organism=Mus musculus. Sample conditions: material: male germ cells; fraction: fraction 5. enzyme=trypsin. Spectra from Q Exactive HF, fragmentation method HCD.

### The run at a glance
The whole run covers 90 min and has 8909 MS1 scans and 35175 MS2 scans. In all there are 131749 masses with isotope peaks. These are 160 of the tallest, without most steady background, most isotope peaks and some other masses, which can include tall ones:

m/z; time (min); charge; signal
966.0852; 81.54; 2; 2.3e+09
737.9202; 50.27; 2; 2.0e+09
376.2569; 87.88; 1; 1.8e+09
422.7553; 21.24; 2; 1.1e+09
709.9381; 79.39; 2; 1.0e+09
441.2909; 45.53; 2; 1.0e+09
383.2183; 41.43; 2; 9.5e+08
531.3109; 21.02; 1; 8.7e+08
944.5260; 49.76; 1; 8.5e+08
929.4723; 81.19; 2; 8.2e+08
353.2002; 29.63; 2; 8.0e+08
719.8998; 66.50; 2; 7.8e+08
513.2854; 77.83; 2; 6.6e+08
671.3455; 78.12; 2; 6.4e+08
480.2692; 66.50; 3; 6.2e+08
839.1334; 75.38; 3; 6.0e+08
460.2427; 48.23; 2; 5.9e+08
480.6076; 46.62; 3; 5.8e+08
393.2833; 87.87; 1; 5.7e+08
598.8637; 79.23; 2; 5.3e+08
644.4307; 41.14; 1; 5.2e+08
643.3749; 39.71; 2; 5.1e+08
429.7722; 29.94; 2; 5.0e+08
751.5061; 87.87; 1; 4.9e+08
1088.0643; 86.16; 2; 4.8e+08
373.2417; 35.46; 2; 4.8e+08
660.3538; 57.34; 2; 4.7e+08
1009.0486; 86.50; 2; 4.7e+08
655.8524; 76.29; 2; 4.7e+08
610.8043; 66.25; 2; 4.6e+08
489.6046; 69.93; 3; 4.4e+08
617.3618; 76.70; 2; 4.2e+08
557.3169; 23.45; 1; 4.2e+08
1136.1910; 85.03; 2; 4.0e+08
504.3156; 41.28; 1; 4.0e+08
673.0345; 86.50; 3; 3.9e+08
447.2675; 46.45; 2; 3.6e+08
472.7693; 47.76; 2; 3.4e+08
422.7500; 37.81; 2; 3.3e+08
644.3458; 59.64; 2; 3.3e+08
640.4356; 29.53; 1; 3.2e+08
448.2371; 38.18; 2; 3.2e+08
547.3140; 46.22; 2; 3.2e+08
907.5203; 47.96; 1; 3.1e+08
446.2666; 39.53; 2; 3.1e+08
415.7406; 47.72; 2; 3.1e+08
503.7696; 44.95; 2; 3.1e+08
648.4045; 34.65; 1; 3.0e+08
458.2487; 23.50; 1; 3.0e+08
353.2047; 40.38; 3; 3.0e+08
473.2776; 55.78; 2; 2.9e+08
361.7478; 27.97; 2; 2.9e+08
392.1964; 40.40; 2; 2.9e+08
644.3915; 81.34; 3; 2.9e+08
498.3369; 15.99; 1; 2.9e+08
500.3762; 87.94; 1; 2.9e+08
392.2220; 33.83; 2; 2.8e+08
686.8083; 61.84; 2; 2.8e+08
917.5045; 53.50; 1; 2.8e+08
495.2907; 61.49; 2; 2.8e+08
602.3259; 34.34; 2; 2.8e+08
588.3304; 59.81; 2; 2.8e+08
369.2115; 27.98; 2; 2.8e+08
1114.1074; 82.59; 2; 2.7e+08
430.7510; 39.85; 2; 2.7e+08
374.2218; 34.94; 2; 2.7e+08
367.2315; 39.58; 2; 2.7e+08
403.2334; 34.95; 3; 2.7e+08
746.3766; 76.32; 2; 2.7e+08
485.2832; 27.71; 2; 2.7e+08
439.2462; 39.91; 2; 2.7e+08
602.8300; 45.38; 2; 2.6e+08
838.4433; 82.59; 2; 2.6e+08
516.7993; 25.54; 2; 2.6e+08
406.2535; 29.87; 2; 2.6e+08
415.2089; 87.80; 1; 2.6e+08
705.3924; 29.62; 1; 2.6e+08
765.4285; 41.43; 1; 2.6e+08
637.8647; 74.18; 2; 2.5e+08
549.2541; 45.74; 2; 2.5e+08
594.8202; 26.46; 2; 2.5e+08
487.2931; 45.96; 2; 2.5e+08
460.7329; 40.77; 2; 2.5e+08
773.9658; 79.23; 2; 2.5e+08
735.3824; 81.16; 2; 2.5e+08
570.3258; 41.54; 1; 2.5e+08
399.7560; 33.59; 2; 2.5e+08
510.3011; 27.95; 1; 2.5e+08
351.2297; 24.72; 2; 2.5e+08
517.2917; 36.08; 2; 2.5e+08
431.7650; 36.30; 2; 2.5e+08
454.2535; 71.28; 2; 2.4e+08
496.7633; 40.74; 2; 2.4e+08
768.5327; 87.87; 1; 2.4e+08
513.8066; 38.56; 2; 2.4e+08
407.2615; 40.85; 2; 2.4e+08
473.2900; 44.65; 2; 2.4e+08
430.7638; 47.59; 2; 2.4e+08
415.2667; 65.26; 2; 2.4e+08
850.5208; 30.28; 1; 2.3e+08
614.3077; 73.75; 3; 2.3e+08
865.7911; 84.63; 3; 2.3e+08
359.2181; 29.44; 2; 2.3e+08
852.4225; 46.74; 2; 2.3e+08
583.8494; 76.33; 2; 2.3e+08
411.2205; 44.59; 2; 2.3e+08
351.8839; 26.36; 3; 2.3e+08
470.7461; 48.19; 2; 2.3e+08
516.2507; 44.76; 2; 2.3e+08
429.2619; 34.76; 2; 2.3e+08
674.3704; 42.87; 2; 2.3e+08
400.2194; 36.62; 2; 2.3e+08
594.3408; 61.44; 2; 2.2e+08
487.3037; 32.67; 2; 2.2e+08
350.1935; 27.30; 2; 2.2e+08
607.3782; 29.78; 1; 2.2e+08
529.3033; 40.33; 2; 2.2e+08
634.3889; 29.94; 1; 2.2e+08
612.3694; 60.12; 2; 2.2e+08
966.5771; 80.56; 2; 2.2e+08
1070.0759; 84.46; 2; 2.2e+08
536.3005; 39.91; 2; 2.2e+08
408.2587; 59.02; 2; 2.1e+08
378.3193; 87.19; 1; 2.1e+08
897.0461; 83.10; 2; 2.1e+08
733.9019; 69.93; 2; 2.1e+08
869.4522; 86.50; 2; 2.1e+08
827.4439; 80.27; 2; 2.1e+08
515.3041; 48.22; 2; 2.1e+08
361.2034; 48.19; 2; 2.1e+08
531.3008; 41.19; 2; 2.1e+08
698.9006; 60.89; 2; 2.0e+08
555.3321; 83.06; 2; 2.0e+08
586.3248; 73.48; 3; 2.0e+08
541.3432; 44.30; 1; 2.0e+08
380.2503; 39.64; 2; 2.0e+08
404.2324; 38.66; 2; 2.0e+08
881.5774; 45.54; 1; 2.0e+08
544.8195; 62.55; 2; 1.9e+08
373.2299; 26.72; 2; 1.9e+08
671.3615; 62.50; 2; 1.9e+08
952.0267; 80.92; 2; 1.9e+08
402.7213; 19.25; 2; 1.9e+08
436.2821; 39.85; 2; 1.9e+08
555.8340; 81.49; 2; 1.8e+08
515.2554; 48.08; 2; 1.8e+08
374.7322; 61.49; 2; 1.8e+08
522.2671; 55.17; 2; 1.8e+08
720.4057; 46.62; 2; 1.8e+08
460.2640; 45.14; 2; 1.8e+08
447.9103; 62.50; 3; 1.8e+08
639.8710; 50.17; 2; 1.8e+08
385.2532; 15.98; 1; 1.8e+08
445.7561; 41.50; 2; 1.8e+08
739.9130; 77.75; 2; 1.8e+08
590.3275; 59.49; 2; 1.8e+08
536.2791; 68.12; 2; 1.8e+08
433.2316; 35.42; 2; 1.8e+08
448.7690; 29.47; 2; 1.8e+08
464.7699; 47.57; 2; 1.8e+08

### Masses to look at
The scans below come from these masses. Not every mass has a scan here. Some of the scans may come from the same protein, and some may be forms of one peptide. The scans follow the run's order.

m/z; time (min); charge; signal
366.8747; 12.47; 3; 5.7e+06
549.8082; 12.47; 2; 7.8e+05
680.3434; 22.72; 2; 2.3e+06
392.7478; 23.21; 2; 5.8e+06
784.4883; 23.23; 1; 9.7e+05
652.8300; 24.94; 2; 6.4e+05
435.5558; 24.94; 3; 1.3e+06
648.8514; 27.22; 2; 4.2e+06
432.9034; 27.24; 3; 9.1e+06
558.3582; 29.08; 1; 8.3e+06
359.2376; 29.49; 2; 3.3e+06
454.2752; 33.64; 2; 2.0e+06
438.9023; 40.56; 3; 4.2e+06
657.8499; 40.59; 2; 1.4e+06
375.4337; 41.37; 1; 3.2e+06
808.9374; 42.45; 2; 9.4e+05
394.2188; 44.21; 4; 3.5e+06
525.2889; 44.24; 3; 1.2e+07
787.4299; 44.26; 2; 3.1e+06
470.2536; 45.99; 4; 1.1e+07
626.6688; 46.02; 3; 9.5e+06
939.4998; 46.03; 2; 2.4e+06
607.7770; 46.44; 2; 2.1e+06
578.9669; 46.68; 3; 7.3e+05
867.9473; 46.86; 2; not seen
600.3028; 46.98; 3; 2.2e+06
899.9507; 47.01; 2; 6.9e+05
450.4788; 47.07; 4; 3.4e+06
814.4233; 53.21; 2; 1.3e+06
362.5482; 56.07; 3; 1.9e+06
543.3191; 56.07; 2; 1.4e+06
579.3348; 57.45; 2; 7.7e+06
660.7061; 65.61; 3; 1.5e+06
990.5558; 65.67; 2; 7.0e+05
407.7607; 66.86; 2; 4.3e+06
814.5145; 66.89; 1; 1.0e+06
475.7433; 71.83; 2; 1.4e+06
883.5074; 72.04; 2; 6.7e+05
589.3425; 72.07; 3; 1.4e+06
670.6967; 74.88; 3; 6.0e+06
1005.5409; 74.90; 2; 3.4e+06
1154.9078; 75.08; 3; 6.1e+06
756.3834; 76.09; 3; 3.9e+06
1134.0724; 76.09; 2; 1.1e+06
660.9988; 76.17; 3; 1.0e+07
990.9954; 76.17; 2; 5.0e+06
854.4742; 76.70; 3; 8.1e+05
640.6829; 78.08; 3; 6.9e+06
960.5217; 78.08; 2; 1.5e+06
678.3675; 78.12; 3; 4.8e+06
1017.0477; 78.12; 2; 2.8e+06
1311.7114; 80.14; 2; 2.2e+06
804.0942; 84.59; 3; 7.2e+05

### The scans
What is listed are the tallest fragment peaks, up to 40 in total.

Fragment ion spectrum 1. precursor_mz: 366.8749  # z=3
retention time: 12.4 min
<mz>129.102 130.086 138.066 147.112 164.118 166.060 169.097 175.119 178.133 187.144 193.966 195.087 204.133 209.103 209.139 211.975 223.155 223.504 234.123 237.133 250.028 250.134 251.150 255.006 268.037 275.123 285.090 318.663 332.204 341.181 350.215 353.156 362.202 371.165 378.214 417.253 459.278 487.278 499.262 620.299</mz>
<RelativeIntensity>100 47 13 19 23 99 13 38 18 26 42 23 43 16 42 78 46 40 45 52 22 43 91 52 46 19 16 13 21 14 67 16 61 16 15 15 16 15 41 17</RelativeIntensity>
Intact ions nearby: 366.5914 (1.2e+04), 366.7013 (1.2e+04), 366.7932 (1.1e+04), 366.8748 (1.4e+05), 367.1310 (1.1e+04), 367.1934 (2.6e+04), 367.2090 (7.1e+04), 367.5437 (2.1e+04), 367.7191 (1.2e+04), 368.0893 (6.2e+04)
Best hit: IHVLHHGTGK, 99%
From: Ubiquitin carboxyl-terminal hydrolase 39 (Usp39, Q3TIX9)
Fragment annotation: 147.112 = y1, 204.133 = y2, 362.202 = y4, 499.262 = y5, 250.134 = y5 2+, 318.663 = y6 2+, 251.150 = b2, 350.215 = b3, 129.102 = y1-H2O, 130.086 = y1-NH3, 332.204 = b3-H2O, 223.155 = a2, 353.156 = internal HGTG, 487.278 = internal HVLH

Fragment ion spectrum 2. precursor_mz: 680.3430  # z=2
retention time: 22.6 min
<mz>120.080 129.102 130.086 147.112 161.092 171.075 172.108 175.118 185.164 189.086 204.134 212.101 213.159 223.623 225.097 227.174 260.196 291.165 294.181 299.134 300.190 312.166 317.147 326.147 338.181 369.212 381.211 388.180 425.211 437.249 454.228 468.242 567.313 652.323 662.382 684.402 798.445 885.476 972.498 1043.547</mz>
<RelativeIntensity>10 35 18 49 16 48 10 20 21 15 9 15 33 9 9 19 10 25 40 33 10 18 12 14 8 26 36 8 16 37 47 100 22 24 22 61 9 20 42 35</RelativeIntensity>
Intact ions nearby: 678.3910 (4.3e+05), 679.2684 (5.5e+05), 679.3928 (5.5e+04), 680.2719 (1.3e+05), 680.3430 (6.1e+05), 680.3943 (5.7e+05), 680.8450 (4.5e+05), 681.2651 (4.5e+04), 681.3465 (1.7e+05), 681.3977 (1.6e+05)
Best hit: STQASSNPNNVLK, 99%
From: Phosphoribosylformylglycinamidine synthase (Pfas, Q5SUR0)
Fragment annotation: 147.112 = y1, 260.196 = y2, 684.402 = y6, 798.445 = y7, 885.476 = y8, 972.498 = y9, 1043.547 = y10, 189.086 = b2, 317.147 = b3, 388.180 = b4, 129.102 = y1-H2O, 130.086 = y1-NH3, 171.075 = b2-H2O, 299.134 = b3-H2O, 161.092 = a2, 326.147 = internal NPN, 425.211 = internal PNNV

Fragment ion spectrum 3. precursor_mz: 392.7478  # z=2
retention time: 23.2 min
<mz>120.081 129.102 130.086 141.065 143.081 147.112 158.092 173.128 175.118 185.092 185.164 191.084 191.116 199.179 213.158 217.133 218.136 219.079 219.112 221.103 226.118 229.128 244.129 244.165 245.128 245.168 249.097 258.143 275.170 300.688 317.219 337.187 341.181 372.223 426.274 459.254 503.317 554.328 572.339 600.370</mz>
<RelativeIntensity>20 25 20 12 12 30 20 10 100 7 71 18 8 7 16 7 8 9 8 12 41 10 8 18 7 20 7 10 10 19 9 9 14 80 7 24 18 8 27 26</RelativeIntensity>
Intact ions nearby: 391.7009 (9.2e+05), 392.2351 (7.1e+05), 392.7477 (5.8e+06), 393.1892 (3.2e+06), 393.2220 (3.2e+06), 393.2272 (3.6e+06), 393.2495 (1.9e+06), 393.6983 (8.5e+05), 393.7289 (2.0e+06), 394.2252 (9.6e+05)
Best hit: VILSPQK, 98%
From: Vacuolar protein sorting-associated protein 33B (Vps33b, P59016)
Fragment annotation: 147.112 = y1, 275.170 = y2, 372.223 = y3, 459.254 = y4, 572.339 = y5, 213.158 = b2, 129.102 = y1-H2O, 130.086 = y1-NH3, 258.143 = y2-NH3, 554.328 = y5-H2O, 185.164 = a2

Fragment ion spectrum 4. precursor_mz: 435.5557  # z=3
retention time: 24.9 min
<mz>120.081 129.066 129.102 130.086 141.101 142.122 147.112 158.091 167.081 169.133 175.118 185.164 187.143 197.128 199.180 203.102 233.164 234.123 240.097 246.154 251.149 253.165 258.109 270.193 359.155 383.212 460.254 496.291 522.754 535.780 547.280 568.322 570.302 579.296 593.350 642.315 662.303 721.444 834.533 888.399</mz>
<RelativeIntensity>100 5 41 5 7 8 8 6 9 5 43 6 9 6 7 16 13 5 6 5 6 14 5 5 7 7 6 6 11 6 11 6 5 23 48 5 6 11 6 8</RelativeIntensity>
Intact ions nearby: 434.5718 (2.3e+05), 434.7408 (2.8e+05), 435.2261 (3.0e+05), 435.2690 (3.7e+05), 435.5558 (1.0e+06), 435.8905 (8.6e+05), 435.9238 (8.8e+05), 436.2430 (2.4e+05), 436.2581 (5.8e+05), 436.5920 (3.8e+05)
Best hit: FLRPEDSTRPS, 99%
From: Phosphoribosylformylglycinamidine synthase (Pfas, Q5SUR0)
Fragment annotation: 203.102 = y2, 460.254 = y4, 547.280 = y5, 662.303 = y6, 888.399 = y8, 522.754 = y9 2+, 579.296 = y10 2+, 233.164 = a2, 120.081 = imm F

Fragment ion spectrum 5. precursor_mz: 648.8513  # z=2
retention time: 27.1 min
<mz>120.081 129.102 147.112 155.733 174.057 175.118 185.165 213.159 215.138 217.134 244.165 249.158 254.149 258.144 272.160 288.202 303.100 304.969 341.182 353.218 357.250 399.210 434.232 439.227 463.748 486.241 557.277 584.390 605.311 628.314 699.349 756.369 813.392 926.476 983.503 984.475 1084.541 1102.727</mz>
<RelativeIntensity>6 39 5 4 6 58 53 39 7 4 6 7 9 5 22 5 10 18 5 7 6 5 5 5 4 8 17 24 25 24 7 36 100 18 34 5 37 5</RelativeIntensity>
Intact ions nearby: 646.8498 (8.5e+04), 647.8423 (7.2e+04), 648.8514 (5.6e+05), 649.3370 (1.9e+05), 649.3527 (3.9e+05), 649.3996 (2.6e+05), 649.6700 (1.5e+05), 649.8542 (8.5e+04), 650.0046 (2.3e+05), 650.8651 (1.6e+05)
Best hit: VLTGLGGAAASSHR, 99%
From: HEAT repeat-containing protein 5B (Heatr5b, Q8C547)
Fragment annotation: 175.118 = y1, 399.210 = y3, 486.241 = y4, 557.277 = y5, 628.314 = y6, 699.349 = y7, 756.369 = y8, 813.392 = y9, 926.476 = y10, 463.748 = y10 2+, 983.503 = y11, 1084.541 = y12, 213.159 = b2, 353.218 = b4-H2O, 185.165 = a2, 215.138 = internal LT, 254.149 = internal LTG-H2O, 272.160 = internal LTG

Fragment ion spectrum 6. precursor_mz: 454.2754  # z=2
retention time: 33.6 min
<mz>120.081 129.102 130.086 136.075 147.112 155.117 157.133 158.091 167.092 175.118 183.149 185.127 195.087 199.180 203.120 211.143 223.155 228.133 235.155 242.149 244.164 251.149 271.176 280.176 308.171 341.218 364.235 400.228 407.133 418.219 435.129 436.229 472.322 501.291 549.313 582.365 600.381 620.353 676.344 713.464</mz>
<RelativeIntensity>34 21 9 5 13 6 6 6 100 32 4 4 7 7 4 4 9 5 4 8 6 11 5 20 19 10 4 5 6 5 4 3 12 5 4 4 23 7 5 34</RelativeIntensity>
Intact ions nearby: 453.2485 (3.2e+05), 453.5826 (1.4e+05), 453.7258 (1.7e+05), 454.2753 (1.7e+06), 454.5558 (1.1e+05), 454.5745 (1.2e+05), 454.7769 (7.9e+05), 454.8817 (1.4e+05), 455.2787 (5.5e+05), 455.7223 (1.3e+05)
Best hit: HLIHFLK, 95%
From: Spermatogenesis-defective protein 39 homolog (Vipas39, Q8BGQ1)
Fragment annotation: 147.112 = y1, 251.149 = b2, 364.235 = b3, 501.291 = b4, 129.102 = y1-H2O, 130.086 = y1-NH3, 242.149 = b4-H2O 2+, 223.155 = a2, 120.081 = imm F

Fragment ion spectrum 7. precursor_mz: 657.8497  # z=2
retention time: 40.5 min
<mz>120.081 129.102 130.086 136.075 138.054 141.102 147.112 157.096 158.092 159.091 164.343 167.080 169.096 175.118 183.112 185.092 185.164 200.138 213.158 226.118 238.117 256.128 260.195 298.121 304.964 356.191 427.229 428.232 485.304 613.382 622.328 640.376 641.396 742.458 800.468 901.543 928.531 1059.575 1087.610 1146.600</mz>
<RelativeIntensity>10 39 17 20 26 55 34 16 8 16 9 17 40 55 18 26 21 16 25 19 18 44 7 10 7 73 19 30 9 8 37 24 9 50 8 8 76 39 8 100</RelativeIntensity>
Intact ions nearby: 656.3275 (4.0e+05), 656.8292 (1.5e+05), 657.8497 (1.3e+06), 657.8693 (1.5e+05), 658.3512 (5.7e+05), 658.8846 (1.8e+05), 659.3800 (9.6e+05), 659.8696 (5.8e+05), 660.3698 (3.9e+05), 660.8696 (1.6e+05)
Best hit: APSMWTRPQIK, 99%
From: Golgi resident protein GCP60 (Acbd3, Q8BMP6)
Fragment annotation: 147.112 = y1, 260.195 = y2, 485.304 = y4, 742.458 = y6, 928.531 = y7, 1059.575 = y8, 1146.600 = y9, 622.328 = y10 2+, 169.096 = b2, 256.128 = b3, 129.102 = y1-H2O, 130.086 = y1-NH3, 238.117 = b3-H2O, 141.102 = a2, 157.096 = internal PS-CO, 167.080 = internal PS-H2O, 185.092 = internal PS, 226.118 = internal PQ, 159.091 = imm W

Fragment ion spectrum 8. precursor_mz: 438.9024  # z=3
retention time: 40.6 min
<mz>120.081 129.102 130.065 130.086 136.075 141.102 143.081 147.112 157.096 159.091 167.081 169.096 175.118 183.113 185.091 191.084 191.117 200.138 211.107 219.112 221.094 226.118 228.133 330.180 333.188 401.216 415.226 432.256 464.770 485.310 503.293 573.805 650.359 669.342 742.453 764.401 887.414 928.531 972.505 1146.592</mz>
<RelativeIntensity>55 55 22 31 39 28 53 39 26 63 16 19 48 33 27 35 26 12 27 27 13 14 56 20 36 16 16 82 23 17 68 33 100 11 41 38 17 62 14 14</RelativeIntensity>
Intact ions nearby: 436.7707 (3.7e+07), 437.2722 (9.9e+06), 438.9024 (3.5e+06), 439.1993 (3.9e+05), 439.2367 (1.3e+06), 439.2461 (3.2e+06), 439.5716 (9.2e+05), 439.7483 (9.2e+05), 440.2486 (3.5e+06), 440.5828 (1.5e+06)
The same neutral mass as scan 7, in a different charge state and at about the same time. The peaks in common include scan 7's b2, y1, y4, y6 and y7.
Best hit: APSMWTRPQIK, 99%
From: Golgi resident protein GCP60 (Acbd3, Q8BMP6)
Fragment annotation: 147.112 = y1, 485.310 = y4, 742.453 = y6, 928.531 = y7, 464.770 = y7 2+, 573.805 = y9 2+, 415.226 = y10 3+, 169.096 = b2, 129.102 = y1-H2O, 130.086 = y1-NH3, 141.102 = a2, 228.133 = a3, 159.091 = imm W

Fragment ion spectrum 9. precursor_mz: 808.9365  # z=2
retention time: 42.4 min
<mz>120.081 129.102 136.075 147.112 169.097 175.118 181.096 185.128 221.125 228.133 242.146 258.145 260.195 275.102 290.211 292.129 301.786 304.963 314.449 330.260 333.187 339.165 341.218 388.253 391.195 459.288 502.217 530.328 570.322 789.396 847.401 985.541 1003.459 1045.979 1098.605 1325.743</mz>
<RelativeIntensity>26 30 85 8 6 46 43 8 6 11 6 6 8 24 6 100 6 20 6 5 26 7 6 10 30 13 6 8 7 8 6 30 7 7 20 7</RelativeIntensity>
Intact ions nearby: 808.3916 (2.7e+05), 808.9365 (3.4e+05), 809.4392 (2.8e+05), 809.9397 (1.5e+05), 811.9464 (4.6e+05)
Best hit: YQVQLAQQQAALQK, 99%
From: Golgi resident protein GCP60 (Acbd3, Q8BMP6)
Fragment annotation: 147.112 = y1, 388.253 = y3, 459.288 = y4, 530.328 = y5, 985.541 = y9, 1098.605 = y10, 1325.743 = y12, 292.129 = b2, 391.195 = b3, 129.102 = y1-H2O, 258.145 = y2-NH3, 275.102 = b2-NH3, 185.128 = internal LA, 228.133 = internal QV, 341.218 = internal VQL, 136.075 = imm Y

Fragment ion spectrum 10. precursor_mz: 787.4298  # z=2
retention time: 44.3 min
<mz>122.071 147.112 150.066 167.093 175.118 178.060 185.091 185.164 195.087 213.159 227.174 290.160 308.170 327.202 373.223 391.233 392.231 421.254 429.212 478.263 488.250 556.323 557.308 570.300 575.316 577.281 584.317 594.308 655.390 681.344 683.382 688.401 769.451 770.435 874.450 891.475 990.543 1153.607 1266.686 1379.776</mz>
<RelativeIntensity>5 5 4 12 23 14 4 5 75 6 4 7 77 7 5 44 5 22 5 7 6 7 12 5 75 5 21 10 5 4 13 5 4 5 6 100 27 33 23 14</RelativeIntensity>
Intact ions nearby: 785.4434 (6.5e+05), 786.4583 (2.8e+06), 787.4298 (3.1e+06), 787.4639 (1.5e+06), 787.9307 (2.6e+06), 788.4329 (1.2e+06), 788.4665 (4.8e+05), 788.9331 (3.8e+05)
Best hit: GHLLYVPLSPGQHR, 99%
From: Phosphoribosylformylglycinamidine synthase (Pfas, Q5SUR0)
Fragment annotation: 175.118 = y1, 594.308 = y5, 681.344 = y6, 891.475 = y8, 990.543 = y9, 1153.607 = y10, 1266.686 = y11, 1379.776 = y12, 195.087 = b2, 308.170 = b3, 421.254 = b4, 584.317 = b5, 683.382 = b6, 577.281 = y5-NH3, 874.450 = y8-NH3, 290.160 = b3-H2O, 167.093 = a2, 556.323 = a5, 655.390 = a6, 185.091 = internal SP, 227.174 = internal LL

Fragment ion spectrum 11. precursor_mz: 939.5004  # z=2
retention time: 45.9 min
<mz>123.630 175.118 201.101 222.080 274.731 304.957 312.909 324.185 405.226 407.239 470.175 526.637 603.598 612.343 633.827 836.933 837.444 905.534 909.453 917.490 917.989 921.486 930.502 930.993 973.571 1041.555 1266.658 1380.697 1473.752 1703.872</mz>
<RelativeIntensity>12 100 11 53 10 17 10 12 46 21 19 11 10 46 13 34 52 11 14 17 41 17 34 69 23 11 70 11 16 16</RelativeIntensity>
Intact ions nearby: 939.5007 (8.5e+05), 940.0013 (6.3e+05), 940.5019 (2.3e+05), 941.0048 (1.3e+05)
Best hit: STPGLRPQHLSGLEMVR, 90%
From: RNA 3'-terminal phosphate cyclase (RtcA, Q9D7H3)
Fragment annotation: 175.118 = y1, 405.226 = y3, 1041.555 = y9, 1266.658 = y11, 633.827 = y11 2+, 612.343 = b6, 837.444 = b8, 1473.752 = b14, 1703.872 = b16, 836.933 = y15-NH3 2+, 930.502 = p-H2O 2+, 930.993 = p-NH3 2+

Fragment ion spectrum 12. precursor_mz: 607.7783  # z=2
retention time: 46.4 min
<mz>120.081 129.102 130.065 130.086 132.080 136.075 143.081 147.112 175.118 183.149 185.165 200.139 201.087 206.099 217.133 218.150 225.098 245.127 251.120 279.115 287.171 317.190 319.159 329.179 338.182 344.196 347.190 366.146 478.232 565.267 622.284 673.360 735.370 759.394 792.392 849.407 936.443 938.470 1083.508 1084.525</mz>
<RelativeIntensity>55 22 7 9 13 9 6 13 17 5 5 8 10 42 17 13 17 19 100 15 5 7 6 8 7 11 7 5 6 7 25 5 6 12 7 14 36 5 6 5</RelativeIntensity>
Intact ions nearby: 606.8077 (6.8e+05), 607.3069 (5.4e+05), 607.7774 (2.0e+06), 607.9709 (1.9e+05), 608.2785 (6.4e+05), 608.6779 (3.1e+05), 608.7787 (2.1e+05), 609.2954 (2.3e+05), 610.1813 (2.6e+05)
Best hit: MFSGGIGSMEAK, 99%
From: Phosphoribosylformylglycinamidine synthase (Pfas, Q5SUR0)
Fragment annotation: 147.112 = y1, 218.150 = y2, 347.190 = y3, 478.232 = y4, 565.267 = y5, 622.284 = y6, 735.370 = y7, 792.392 = y8, 849.407 = y9, 936.443 = y10, 1083.508 = y11, 279.115 = b2, 366.146 = b3, 129.102 = y1-H2O, 130.086 = y1-NH3, 200.139 = y2-H2O, 329.179 = y3-H2O, 251.120 = a2, 201.087 = internal EA, 120.081 = imm F

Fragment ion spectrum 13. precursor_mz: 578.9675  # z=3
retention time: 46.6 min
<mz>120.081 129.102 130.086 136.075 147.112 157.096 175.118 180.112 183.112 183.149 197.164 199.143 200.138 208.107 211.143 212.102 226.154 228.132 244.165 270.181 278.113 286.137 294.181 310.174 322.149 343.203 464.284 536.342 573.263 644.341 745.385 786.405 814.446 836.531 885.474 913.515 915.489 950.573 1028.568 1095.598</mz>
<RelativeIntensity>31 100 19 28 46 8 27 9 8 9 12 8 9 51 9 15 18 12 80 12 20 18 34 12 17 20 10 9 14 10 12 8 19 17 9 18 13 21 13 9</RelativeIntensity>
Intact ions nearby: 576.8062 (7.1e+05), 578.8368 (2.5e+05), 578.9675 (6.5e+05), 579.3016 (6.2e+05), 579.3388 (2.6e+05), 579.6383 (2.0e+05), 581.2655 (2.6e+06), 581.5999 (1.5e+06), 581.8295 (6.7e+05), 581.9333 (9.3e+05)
Best hit: INSNPNPLVQMSVGHK, 90%
From: Extended synaptotagmin-2 (Esyt2, Q3TZZ7)
Fragment annotation: 147.112 = y1, 786.405 = y7, 885.474 = y8, 1095.598 = y10, 228.132 = b2, 129.102 = y1-H2O, 130.086 = y1-NH3, 745.385 = y14-H2O 2+, 200.138 = a2

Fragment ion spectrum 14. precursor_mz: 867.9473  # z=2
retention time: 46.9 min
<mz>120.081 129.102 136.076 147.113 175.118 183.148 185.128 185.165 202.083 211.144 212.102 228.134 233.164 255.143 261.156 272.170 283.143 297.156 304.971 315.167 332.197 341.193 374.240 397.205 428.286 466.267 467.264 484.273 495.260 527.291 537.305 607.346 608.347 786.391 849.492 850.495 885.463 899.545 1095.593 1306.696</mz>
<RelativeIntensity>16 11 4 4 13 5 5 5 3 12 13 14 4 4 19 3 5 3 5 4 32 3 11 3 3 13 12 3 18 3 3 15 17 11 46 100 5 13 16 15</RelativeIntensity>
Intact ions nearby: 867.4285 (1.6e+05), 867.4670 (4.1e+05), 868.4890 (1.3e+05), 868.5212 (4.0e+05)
The same neutral mass as scan 13, in a different charge state and at about the same time. Shared peaks include that scan's b2, y1, y7, y8 and y10.
Best hit: INSNPNPLVQMSVGHK, 99%
From: Extended synaptotagmin-2 (Esyt2, Q3TZZ7)
Fragment annotation: 147.113 = y1, 341.193 = y3, 527.291 = y5, 786.391 = y7, 885.463 = y8, 1095.593 = y10, 1306.696 = y12, 228.134 = b2, 315.167 = b3, 129.102 = y1-H2O, 297.156 = b3-H2O

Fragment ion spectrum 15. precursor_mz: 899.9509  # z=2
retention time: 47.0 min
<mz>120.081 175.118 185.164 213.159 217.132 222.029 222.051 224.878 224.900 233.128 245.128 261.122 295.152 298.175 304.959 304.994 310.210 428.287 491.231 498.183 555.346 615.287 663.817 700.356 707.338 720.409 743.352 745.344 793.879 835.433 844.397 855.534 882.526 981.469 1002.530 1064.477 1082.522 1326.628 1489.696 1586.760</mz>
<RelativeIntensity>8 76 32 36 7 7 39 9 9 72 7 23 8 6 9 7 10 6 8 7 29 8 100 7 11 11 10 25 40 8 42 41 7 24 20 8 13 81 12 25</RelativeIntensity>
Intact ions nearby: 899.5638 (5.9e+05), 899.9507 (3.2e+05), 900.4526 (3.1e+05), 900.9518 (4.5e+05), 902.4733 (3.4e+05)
Best hit: VLPYPFTHHQQFER, 99%
From: U3 small nucleolar RNA-associated protein 14 homolog A (Utp14a, Q640M1)
Fragment annotation: 175.118 = y1, 707.338 = y5, 844.397 = y6, 981.469 = y7, 491.231 = y7 2+, 1082.522 = y8, 615.287 = y9 2+, 1326.628 = y10, 663.817 = y10 2+, 1489.696 = y11, 745.344 = y11 2+, 1586.760 = y12, 793.879 = y12 2+, 213.159 = b2, 310.210 = b3, 185.164 = a2, 217.132 = internal PF-CO, 233.128 = internal PY-CO, 245.128 = internal PF, 261.122 = internal PY, 743.352 = internal PYPFTH, 120.081 = imm F

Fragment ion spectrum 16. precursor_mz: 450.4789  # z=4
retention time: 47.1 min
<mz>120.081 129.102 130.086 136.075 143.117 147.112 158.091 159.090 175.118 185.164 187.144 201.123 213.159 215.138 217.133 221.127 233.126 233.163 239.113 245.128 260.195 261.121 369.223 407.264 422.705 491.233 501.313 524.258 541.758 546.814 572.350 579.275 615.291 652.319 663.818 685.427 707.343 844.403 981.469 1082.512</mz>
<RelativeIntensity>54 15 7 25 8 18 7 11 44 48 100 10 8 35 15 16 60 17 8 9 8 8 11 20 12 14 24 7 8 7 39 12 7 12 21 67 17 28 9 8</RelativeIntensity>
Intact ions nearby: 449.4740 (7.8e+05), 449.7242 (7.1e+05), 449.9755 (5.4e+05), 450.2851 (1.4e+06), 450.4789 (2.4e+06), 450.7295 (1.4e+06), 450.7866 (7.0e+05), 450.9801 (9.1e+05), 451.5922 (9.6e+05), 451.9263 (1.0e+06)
The same neutral mass as scan 15, at another charge and at about the same time. Recurring here: scan 15's y1, y5, y6, y7, y7 2+, y8, y9 2+ and y10 2+.
Best hit: VLPYPFTHHQQFER, 99%
From: U3 small nucleolar RNA-associated protein 14 homolog A (Utp14a, Q640M1)
Fragment annotation: 175.118 = y1, 707.343 = y5, 844.403 = y6, 422.705 = y6 2+, 981.469 = y7, 491.233 = y7 2+, 1082.512 = y8, 541.758 = y8 2+, 615.291 = y9 2+, 663.818 = y10 2+, 213.159 = b2, 158.091 = y1-NH3, 185.164 = a2, 120.081 = imm F, 136.075 = imm Y

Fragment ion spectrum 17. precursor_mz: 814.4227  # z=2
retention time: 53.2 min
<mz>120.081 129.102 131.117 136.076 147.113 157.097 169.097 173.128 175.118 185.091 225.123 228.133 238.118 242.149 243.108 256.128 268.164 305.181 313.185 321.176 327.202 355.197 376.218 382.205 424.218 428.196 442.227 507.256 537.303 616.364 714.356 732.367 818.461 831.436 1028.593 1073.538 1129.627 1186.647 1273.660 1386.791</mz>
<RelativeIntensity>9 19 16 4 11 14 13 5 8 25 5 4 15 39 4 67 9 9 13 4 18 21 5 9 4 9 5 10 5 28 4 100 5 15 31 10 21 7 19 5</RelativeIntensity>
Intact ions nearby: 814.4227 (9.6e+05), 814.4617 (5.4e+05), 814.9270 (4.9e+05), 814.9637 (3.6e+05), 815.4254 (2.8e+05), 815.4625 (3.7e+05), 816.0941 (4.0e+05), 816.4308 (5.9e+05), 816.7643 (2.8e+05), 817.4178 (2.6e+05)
Best hit: SPAVSLNQVPGAMASAK, 99%
From: HEAT repeat-containing protein 5B (Heatr5b, Q8C547)
Fragment annotation: 147.113 = y1, 305.181 = y3, 376.218 = y4, 507.256 = y5, 732.367 = y8, 831.436 = y9, 1073.538 = y11, 1273.660 = y13, 185.091 = b2, 256.128 = b3, 355.197 = b4, 442.227 = b5, 129.102 = y1-H2O, 714.356 = y8-H2O, 238.118 = b3-H2O, 424.218 = b5-H2O, 537.303 = b6-H2O, 157.097 = a2, 228.133 = a3, 327.202 = a4, 169.097 = internal PA, 243.108 = internal NQ, 268.164 = internal PAV, 382.205 = internal QVPG, 428.196 = internal PGAMA

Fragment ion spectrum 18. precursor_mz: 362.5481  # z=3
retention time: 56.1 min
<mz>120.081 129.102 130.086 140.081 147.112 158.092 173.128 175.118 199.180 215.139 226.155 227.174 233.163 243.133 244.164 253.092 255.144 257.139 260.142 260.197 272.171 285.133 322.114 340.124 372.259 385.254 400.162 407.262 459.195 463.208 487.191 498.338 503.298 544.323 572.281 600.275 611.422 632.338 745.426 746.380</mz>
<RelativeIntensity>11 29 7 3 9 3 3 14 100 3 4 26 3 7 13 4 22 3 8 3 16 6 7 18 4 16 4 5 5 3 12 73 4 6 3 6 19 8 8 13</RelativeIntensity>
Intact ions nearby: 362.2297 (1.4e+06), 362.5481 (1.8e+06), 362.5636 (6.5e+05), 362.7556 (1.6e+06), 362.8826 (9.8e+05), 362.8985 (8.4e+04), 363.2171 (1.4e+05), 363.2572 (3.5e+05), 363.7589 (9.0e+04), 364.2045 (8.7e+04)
Best hit: LIISDHFLK, 99%
From: Ataxin-10 (Atxn10, P28658)
Fragment annotation: 147.112 = y1, 260.197 = y2, 407.262 = y3, 544.323 = y4, 746.380 = y6, 227.174 = b2, 129.102 = y1-H2O, 130.086 = y1-NH3, 199.180 = a2, 322.114 = internal SDH-H2O, 340.124 = internal SDH, 400.162 = internal DHF, 487.191 = internal SDHF, 120.081 = imm F

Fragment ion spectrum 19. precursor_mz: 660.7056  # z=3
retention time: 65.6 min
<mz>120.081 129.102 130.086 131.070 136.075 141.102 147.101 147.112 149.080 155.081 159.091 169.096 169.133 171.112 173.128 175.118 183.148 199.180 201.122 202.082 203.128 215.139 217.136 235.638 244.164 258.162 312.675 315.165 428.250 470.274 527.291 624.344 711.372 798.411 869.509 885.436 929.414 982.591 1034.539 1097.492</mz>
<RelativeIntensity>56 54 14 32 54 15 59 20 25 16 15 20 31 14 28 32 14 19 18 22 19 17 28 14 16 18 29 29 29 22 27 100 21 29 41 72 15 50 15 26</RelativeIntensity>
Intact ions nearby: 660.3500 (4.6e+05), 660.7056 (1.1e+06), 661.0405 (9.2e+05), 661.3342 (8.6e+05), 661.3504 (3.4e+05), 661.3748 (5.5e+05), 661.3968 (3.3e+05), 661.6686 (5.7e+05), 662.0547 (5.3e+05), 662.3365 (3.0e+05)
Best hit: KLVEQLTGLISSSPGPPTR, 99%
From: HEAT repeat-containing protein 5B (Heatr5b, Q8C547)
Fragment annotation: 175.118 = y1, 470.274 = y4, 235.638 = y4 2+, 527.291 = y5, 624.344 = y6, 312.675 = y6 2+, 711.372 = y7, 798.411 = y8, 885.436 = y9, 869.509 = b8, 982.591 = b9

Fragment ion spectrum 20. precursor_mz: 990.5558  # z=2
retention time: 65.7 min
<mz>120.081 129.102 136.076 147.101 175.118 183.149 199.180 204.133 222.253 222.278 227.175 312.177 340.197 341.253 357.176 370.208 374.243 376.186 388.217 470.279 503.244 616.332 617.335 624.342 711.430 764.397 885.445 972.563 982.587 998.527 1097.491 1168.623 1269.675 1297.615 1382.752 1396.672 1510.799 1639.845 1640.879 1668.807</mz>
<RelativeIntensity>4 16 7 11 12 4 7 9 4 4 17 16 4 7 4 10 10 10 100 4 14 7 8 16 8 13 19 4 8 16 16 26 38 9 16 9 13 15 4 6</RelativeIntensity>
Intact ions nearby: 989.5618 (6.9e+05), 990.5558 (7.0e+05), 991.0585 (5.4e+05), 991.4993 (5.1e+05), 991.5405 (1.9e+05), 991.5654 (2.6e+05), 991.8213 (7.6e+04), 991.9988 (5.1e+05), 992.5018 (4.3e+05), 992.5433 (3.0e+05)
Same neutral mass as scan 19, at another charge and at about the same time. Shared peaks include scan 19's b9, y1, y6 and y9.
Best hit: KLVEQLTGLISSSPGPPTR, 99%
From: HEAT repeat-containing protein 5B (Heatr5b, Q8C547)
Fragment annotation: 175.118 = y1, 624.342 = y6, 885.445 = y9, 998.527 = y10, 1168.623 = y12, 1269.675 = y13, 1382.752 = y14, 1510.799 = y15, 1639.845 = y16, 341.253 = b3, 711.430 = b6, 982.587 = b9, 357.176 = internal VEQ

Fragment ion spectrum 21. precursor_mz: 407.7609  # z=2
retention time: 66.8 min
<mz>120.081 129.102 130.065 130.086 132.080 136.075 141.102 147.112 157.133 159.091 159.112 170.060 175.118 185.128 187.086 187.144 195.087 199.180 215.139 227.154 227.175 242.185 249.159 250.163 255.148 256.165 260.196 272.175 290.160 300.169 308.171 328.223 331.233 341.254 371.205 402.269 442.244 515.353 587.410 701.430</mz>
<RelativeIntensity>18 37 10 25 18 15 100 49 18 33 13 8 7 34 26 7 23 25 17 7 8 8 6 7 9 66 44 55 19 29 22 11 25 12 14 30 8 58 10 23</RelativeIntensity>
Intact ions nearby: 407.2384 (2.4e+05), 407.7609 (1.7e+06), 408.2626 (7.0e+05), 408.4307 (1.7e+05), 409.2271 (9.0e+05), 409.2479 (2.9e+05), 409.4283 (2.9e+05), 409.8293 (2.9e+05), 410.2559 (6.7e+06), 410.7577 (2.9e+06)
Best hit: LWLAALK, 99%
From: HEAT repeat-containing protein 5B (Heatr5b, Q8C547) (or a close relative)
Fragment annotation: 147.112 = y1, 260.196 = y2, 331.233 = y3, 402.269 = y4, 515.353 = y5, 701.430 = y6, 300.169 = b2, 129.102 = y1-H2O, 130.086 = y1-NH3, 242.185 = y2-H2O, 272.175 = a2, 256.165 = internal LAA, 371.205 = internal WLA, 442.244 = internal WLAA, 159.091 = imm W

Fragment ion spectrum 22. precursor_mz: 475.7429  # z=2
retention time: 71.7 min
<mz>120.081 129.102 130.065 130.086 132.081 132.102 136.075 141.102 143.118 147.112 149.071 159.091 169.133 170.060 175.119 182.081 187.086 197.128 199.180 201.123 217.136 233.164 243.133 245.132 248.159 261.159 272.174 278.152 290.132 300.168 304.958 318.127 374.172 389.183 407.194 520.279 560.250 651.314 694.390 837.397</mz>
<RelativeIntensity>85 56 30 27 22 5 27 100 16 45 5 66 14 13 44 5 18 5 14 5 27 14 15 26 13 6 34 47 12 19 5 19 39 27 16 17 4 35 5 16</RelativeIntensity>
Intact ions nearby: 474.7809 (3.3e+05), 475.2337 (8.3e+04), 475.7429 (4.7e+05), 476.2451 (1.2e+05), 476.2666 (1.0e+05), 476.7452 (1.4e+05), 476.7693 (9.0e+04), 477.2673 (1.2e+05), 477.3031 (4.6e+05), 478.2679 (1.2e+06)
Best hit: IWMLEMK, 99%
From: Zinc finger ZZ-type and EF-hand domain-containing protein 1 (Zzef1, Q5SSH7)
Fragment annotation: 147.112 = y1, 278.152 = y2, 407.194 = y3, 520.279 = y4, 651.314 = y5, 837.397 = y6, 300.168 = b2, 129.102 = y1-H2O, 130.086 = y1-NH3, 389.183 = y3-H2O, 272.174 = a2, 374.172 = internal MLE, 560.250 = internal WMLE, 159.091 = imm W

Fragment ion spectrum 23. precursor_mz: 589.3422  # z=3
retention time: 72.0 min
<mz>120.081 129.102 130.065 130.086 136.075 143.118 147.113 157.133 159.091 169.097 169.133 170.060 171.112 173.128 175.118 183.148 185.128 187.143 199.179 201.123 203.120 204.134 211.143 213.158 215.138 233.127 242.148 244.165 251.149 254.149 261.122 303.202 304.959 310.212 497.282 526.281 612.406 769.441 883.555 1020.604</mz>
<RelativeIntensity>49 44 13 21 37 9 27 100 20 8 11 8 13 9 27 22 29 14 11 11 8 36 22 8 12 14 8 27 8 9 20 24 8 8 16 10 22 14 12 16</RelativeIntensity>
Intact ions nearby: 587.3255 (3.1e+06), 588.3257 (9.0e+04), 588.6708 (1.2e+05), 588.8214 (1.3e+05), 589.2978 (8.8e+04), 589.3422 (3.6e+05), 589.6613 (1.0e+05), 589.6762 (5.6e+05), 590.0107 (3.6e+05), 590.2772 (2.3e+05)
Best hit: ALSTPYIHSLAPLVVGK, 90%
From: HEAT repeat-containing protein 5B (Heatr5b, Q8C547)
Fragment annotation: 147.113 = y1, 204.134 = y2, 303.202 = y3, 612.406 = y6, 883.555 = y9, 185.128 = b2, 129.102 = y1-H2O, 130.086 = y1-NH3, 254.149 = b3-H2O, 157.133 = a2, 244.165 = a3, 169.097 = internal AP, 173.128 = internal LS-CO, 183.148 = internal PL-CO, 201.123 = internal LS, 211.143 = internal PL, 213.158 = internal LV, 233.127 = internal PY-CO, 251.149 = internal IH, 261.122 = internal PY, 310.212 = internal PLV, 136.075 = imm Y

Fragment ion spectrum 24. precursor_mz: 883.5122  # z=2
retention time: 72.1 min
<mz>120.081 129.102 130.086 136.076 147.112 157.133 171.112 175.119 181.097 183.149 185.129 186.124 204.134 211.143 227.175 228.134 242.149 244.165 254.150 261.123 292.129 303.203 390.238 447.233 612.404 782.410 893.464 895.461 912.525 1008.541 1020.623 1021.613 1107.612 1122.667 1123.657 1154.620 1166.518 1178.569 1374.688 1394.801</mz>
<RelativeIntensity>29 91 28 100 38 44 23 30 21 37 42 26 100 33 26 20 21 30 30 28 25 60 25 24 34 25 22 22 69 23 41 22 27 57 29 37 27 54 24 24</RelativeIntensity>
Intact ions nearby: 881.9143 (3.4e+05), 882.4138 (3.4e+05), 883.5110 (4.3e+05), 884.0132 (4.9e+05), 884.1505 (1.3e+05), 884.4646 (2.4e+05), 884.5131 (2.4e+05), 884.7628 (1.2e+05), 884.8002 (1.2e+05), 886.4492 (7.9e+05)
Same neutral mass as scan 23, at another charge and at about the same time. Recurring here: scan 23's b2, y1, y2, y3 and y6.
Best hit: ALSTPYIHSLAPLVVGK, 90%
From: HEAT repeat-containing protein 5B (Heatr5b, Q8C547)
Fragment annotation: 147.112 = y1, 204.134 = y2, 303.203 = y3, 612.404 = y6, 1020.623 = y10, 185.129 = b2, 1154.620 = b11, 129.102 = y1-H2O, 130.086 = y1-NH3, 186.124 = y2-H2O, 254.150 = b3-H2O, 157.133 = a2, 244.165 = a3, 136.076 = imm Y

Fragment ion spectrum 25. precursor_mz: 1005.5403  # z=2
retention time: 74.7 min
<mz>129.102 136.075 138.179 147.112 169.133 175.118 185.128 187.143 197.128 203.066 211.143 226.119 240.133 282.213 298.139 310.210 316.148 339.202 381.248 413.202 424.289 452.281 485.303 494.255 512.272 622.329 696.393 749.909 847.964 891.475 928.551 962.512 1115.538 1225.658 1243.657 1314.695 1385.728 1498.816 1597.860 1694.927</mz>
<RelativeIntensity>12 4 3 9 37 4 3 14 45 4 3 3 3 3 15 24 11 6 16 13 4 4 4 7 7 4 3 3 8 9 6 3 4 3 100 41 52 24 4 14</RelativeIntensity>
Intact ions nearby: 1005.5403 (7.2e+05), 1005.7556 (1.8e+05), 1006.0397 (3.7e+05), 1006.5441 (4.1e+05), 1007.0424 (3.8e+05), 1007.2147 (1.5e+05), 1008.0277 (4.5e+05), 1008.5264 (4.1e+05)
Against scan 8, this peptide measures about 695.38 Da heavier. Shared peaks include scan 8's y1, y4 and y7.
Best hit: DSLPVIAAPSMWTRPQIK, 99%
From: Golgi resident protein GCP60 (Acbd3, Q8BMP6)
Fragment annotation: 147.112 = y1, 485.303 = y4, 928.551 = y7, 1243.657 = y10, 622.329 = y10 2+, 1314.695 = y11, 1385.728 = y12, 1498.816 = y13, 749.909 = y13 2+, 1597.860 = y14, 1694.927 = y15, 847.964 = y15 2+, 203.066 = b2, 316.148 = b3, 413.202 = b4, 512.272 = b5, 696.393 = b7, 129.102 = y1-H2O, 1225.658 = y10-H2O, 298.139 = b3-H2O, 494.255 = b5-H2O, 169.133 = internal PV-CO, 185.128 = internal IA, 197.128 = internal PV, 211.143 = internal LP, 226.119 = internal PQ, 240.133 = internal AAP, 310.210 = internal LPV, 339.202 = internal PQI, 381.248 = internal PVIA

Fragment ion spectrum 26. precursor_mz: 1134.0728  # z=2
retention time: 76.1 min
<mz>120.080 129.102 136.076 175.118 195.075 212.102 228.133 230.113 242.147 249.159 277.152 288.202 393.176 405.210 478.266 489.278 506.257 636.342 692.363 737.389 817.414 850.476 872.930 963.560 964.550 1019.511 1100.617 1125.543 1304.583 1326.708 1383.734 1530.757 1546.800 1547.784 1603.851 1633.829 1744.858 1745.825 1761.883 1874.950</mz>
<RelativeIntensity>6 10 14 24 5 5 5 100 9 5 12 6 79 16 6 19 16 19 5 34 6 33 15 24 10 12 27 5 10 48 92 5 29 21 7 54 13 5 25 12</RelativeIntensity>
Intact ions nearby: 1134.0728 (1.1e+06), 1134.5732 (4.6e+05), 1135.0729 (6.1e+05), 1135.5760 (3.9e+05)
Best hit: TQYLQSYGPEHLLTFSNLR, 99%
From: Vacuolar protein sorting-associated protein 33B (Vps33b, P59016)
Fragment annotation: 175.118 = y1, 288.202 = y2, 489.278 = y4, 636.342 = y5, 737.389 = y6, 850.476 = y7, 963.560 = y8, 1100.617 = y9, 1326.708 = y11, 1383.734 = y12, 692.363 = y12 2+, 1546.800 = y13, 1633.829 = y14, 817.414 = y14 2+, 1761.883 = y15, 1874.950 = y16, 1019.511 = y17 2+, 230.113 = b2, 393.176 = b3, 506.257 = b4, 1304.583 = b11, 1530.757 = b13, 1744.858 = y15-NH3, 872.930 = y15-NH3 2+, 212.102 = b2-H2O, 478.266 = a4, 1125.543 = p-NH3 2+, 228.133 = internal NL, 242.147 = internal LQ, 249.159 = internal YL-CO, 277.152 = internal YL, 405.210 = internal QYL, 120.080 = imm F, 136.076 = imm Y

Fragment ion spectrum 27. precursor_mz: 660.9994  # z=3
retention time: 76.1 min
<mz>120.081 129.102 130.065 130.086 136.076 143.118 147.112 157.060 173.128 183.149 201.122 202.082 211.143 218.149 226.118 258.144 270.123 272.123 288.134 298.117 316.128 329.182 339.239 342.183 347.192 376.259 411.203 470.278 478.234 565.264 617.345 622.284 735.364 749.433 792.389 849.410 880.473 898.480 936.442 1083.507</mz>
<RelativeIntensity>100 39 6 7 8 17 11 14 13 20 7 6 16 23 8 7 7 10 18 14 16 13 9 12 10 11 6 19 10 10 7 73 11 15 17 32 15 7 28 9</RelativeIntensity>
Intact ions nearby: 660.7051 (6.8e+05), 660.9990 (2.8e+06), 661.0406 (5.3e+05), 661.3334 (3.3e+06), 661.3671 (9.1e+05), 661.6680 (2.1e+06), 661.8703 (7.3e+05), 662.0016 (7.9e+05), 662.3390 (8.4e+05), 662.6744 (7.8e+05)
Compared with scan 12, the neutral mass is about 766.43 Da heavier. Recurring here: that scan's y4, y5, y6, y7, y8, y9, y10 and y11.
Best hit: EWIKPIMFSGGIGSMEAK, 99%
From: Phosphoribosylformylglycinamidine synthase (Pfas, Q5SUR0)
Fragment annotation: 147.112 = y1, 218.149 = y2, 347.192 = y3, 478.234 = y4, 565.264 = y5, 622.284 = y6, 735.364 = y7, 792.389 = y8, 849.410 = y9, 936.442 = y10, 1083.507 = y11, 316.128 = b2, 898.480 = b7, 129.102 = y1-H2O, 130.086 = y1-NH3, 201.122 = y2-NH3, 329.182 = y3-H2O, 298.117 = b2-H2O, 411.203 = b3-H2O, 749.433 = b6-H2O, 880.473 = b7-H2O, 288.134 = a2, 183.149 = internal PI-CO, 202.082 = internal SGG, 211.143 = internal PI, 258.144 = internal IGS, 339.239 = internal IKP, 342.183 = internal PIM, 470.278 = internal KPIM, 120.081 = imm F

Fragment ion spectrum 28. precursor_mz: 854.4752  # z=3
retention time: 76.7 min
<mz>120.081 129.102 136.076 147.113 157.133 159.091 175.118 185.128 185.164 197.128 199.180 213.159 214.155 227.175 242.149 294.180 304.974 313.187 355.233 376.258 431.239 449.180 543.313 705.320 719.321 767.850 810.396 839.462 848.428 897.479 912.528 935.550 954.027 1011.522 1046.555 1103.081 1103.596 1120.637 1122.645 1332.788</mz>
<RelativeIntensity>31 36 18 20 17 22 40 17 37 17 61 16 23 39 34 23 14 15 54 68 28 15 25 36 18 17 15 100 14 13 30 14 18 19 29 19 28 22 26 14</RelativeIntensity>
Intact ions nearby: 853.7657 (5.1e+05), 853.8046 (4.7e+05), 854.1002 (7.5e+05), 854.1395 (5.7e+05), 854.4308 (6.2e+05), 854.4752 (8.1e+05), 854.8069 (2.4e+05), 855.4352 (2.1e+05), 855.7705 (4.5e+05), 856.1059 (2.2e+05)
Best hit: LLQLADIDPTLRPTHLSLMHFK via the M+2 peak, 90%
From: Dimethyladenosine transferase 1, mitochondrial (Tfb1m, Q8JZM0)
Fragment annotation: 147.113 = y1, 294.180 = y2, 431.239 = y3, 839.462 = y14 2+, 1046.555 = y18 2+, 1103.081 = y19 2+, 227.175 = b2, 355.233 = b3, 129.102 = y1-H2O, 199.180 = a2, 313.187 = internal QLA, 120.081 = imm F

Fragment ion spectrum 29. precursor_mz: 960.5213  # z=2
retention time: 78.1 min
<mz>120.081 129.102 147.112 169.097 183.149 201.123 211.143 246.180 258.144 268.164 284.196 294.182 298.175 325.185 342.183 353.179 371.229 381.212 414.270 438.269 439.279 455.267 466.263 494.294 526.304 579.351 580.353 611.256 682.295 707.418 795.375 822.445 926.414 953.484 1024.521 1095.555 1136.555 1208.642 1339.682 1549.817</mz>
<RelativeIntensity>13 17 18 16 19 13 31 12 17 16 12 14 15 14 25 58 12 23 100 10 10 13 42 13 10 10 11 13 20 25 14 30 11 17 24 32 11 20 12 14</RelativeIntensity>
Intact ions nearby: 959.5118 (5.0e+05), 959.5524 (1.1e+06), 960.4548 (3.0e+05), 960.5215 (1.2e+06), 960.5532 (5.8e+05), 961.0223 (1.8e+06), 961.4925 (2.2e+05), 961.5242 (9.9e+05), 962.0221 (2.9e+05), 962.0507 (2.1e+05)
Best hit: LGISPLMLAAMN(deam)GHVPAVK, 99%
From: Ankyrin repeat and KH domain containing 1 (Ankhd1, E9PUR0)
Fragment annotation: 147.112 = y1, 246.180 = y2, 414.270 = y4, 707.418 = y7, 822.445 = y8, 953.484 = y9, 1024.521 = y10, 1095.555 = y11, 1208.642 = y12, 1339.682 = y13, 1549.817 = y15, 284.196 = b3, 371.229 = b4, 129.102 = y1-H2O, 169.097 = internal PA, 183.149 = internal PL-CO, 201.123 = internal IS, 211.143 = internal PL, 258.144 = internal GIS, 268.164 = internal VPA, 298.175 = internal ISP, 342.183 = internal PLM, 455.267 = internal PLML, 526.304 = internal PLMLA

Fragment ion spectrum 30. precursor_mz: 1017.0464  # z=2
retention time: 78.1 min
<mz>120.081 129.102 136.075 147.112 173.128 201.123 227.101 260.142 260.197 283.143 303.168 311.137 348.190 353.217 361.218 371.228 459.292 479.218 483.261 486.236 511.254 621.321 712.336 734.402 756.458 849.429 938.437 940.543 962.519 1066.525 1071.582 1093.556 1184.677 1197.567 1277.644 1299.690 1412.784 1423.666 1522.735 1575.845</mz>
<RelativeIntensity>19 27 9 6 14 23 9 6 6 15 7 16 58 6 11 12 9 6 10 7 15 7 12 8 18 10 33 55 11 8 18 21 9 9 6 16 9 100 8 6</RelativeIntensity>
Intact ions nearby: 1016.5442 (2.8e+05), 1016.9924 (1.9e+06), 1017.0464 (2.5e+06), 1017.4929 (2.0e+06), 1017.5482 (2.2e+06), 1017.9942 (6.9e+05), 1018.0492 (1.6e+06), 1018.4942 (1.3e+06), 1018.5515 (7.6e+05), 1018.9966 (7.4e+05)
Best hit: KLESYLDLMPSPSLAQLK, 99%
From: HAUS augmin-like complex subunit 1 (Haus1, Q8BHX1)
Fragment annotation: 147.112 = y1, 260.197 = y2, 459.292 = y4, 756.458 = y7, 940.543 = y9, 1071.582 = y10, 1184.677 = y11, 1299.690 = y12, 1412.784 = y13, 1575.845 = y14, 371.228 = b3, 621.321 = b5, 734.402 = b6, 849.429 = b7, 962.519 = b8, 1093.556 = b9, 1277.644 = b11, 129.102 = y1-H2O, 353.217 = b3-H2O, 136.075 = imm Y

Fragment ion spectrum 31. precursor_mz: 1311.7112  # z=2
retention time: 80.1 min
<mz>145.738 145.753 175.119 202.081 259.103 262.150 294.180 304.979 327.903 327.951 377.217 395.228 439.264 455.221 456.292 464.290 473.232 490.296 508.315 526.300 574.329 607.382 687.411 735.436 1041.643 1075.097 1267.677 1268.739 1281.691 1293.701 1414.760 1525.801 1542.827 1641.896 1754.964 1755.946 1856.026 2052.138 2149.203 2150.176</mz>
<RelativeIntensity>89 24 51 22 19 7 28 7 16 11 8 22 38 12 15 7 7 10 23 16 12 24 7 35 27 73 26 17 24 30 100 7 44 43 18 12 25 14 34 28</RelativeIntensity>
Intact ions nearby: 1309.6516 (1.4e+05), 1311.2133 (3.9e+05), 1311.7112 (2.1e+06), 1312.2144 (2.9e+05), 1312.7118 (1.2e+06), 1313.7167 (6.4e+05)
Best hit: NSGLTPPVTIVQPSSSAGQILAQISR via the M+1 peak, 99%
From: Aryl hydrocarbon receptor nuclear translocator (Arnt, P53762)
Fragment annotation: 175.119 = y1, 262.150 = y2, 574.329 = y5, 687.411 = y6, 1414.760 = y14, 1542.827 = y15, 1641.896 = y16, 1754.964 = y17, 1856.026 = y18, 2052.138 = y20, 2149.203 = y21, 1075.097 = y21 2+, 202.081 = b2, 259.103 = b3, 473.232 = b5, 1525.801 = y15-NH3, 455.221 = b5-H2O, 294.180 = internal PPV, 395.228 = internal TPPV, 607.382 = internal PPVTIV

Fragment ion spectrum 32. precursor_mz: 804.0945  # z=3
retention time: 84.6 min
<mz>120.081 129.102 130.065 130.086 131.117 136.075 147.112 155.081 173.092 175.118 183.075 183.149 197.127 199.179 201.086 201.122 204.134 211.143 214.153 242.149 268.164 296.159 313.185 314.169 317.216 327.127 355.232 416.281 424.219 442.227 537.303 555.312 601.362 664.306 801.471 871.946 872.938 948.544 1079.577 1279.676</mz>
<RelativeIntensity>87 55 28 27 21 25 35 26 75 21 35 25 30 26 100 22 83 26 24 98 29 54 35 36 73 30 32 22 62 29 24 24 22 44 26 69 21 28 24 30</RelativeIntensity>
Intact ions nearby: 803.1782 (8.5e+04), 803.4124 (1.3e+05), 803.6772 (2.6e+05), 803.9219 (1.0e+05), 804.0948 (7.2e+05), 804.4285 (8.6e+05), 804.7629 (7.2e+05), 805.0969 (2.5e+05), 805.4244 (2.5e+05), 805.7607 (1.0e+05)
Best hit: EALQLIPNDHSLMFSLANVLGK, 99%
From: Protein O-mannosyl-transferase TMTC4 (Tmtc4, Q8BG19)
Fragment annotation: 147.112 = y1, 204.134 = y2, 317.216 = y3, 416.281 = y4, 601.362 = y6, 801.471 = y8, 948.544 = y9, 1079.577 = y10, 1279.676 = y12, 871.946 = y16 2+, 201.086 = b2, 314.169 = b3, 442.227 = b4, 555.312 = b5, 129.102 = y1-H2O, 130.086 = y1-NH3, 183.075 = b2-H2O, 296.159 = b3-H2O, 424.219 = b4-H2O, 537.303 = b5-H2O, 173.092 = a2, 183.149 = internal IP-CO, 201.122 = internal SL, 211.143 = internal IP, 214.153 = internal LQ-CO, 242.149 = internal LQ, 313.185 = internal ALQ, 327.127 = internal PND, 355.232 = internal LQL, 120.081 = imm F

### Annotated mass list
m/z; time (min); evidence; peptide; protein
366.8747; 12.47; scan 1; IHVLHHGTGK; Usp39
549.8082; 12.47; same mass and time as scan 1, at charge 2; IHVLHHGTGK; Usp39
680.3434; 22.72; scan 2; STQASSNPNNVLK; Pfas
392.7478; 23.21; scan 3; VILSPQK; Vps33b
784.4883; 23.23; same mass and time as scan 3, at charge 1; VILSPQK; Vps33b
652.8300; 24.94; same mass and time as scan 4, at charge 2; FLRPEDSTRPS; Pfas
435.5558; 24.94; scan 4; FLRPEDSTRPS; Pfas
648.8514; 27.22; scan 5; VLTGLGGAAASSHR; Heatr5b
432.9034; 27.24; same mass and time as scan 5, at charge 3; VLTGLGGAAASSHR; Heatr5b
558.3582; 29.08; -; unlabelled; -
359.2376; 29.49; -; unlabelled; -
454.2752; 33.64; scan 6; HLIHFLK; Vipas39
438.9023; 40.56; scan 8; APSMWTRPQIK; Acbd3
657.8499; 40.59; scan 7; APSMWTRPQIK; Acbd3
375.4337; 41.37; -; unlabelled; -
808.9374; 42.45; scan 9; YQVQLAQQQAALQK; Acbd3
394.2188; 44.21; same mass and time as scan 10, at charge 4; GHLLYVPLSPGQHR; Pfas
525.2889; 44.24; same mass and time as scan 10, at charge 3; GHLLYVPLSPGQHR; Pfas
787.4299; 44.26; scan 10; GHLLYVPLSPGQHR; Pfas
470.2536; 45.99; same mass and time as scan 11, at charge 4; STPGLRPQHLSGLEMVR; RtcA
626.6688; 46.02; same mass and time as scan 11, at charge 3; STPGLRPQHLSGLEMVR; RtcA
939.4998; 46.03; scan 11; STPGLRPQHLSGLEMVR; RtcA
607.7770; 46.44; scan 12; MFSGGIGSMEAK; Pfas
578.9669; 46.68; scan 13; INSNPNPLVQMSVGHK; Esyt2
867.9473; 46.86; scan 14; INSNPNPLVQMSVGHK; Esyt2
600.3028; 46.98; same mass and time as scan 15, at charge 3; VLPYPFTHHQQFER; Utp14a
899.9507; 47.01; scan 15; VLPYPFTHHQQFER; Utp14a
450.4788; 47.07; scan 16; VLPYPFTHHQQFER; Utp14a
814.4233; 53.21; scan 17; SPAVSLNQVPGAMASAK; Heatr5b
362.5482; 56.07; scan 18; LIISDHFLK; Atxn10
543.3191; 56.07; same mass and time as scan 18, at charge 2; LIISDHFLK; Atxn10
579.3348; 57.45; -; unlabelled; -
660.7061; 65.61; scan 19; KLVEQLTGLISSSPGPPTR; Heatr5b
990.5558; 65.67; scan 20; KLVEQLTGLISSSPGPPTR; Heatr5b
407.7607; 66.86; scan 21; LWLAALK; Heatr5b (or a close relative)
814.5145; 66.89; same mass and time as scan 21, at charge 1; LWLAALK; Heatr5b (or a close relative)
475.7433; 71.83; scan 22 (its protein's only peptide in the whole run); IWMLEMK; Zzef1 (rests on one peptide)
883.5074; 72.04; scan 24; ALSTPYIHSLAPLVVGK; Heatr5b
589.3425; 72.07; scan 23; ALSTPYIHSLAPLVVGK; Heatr5b
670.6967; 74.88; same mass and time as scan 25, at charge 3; DSLPVIAAPSMWTRPQIK; Acbd3
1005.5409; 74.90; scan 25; DSLPVIAAPSMWTRPQIK; Acbd3
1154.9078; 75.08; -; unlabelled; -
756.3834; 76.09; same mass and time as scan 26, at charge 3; TQYLQSYGPEHLLTFSNLR; Vps33b
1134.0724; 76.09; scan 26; TQYLQSYGPEHLLTFSNLR; Vps33b
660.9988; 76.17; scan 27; EWIKPIMFSGGIGSMEAK; Pfas
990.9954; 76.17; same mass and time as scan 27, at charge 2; EWIKPIMFSGGIGSMEAK; Pfas
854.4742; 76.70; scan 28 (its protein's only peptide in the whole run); LLQLADIDPTLRPTHLSLMHFK via the M+2 peak; Tfb1m (rests on one peptide)
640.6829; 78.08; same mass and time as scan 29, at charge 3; LGISPLMLAAMN(deam)GHVPAVK; Ankhd1
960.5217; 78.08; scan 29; LGISPLMLAAMN(deam)GHVPAVK; Ankhd1
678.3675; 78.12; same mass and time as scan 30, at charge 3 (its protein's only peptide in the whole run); KLESYLDLMPSPSLAQLK; Haus1 (rests on one peptide)
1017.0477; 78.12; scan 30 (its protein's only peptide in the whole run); KLESYLDLMPSPSLAQLK; Haus1 (rests on one peptide)
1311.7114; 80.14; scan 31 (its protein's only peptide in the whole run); NSGLTPPVTIVQPSSSAGQILAQISR via the M+1 peak; Arnt (rests on one peptide)
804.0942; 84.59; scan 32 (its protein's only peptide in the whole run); EALQLIPNDHSLMFSLANVLGK; Tmtc4 (rests on one peptide)

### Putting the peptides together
- Scans 2, 4, 10, 12 and 27: 5 peptides of Phosphoribosylformylglycinamidine synthase (Pfas, Q5SUR0). These scans cover residues 256-268, 283-293, 419-436 and 848-861 of its 1337 residues.
- Scans 3 and 26: 2 peptides of Vacuolar protein sorting-associated protein 33B (Vps33b, P59016). These scans cover residues 113-119 and 420-438 of its 617 residues.
- Scans 5, 17, 19, 20, 21, 23 and 24: 5 peptides of HEAT repeat-containing protein 5B (Heatr5b, Q8C547). These scans cover residues 51-69, 163-176, 1483-1489, 1562-1578 and 1917-1933 of its 2070 residues. 1 of the peptides could also come from a close relative.
- Scans 7, 8, 9 and 25: 3 peptides of Golgi resident protein GCP60 (Acbd3, Q8BMP6). These scans cover residues 290-303 and 361-378 of its 525 residues.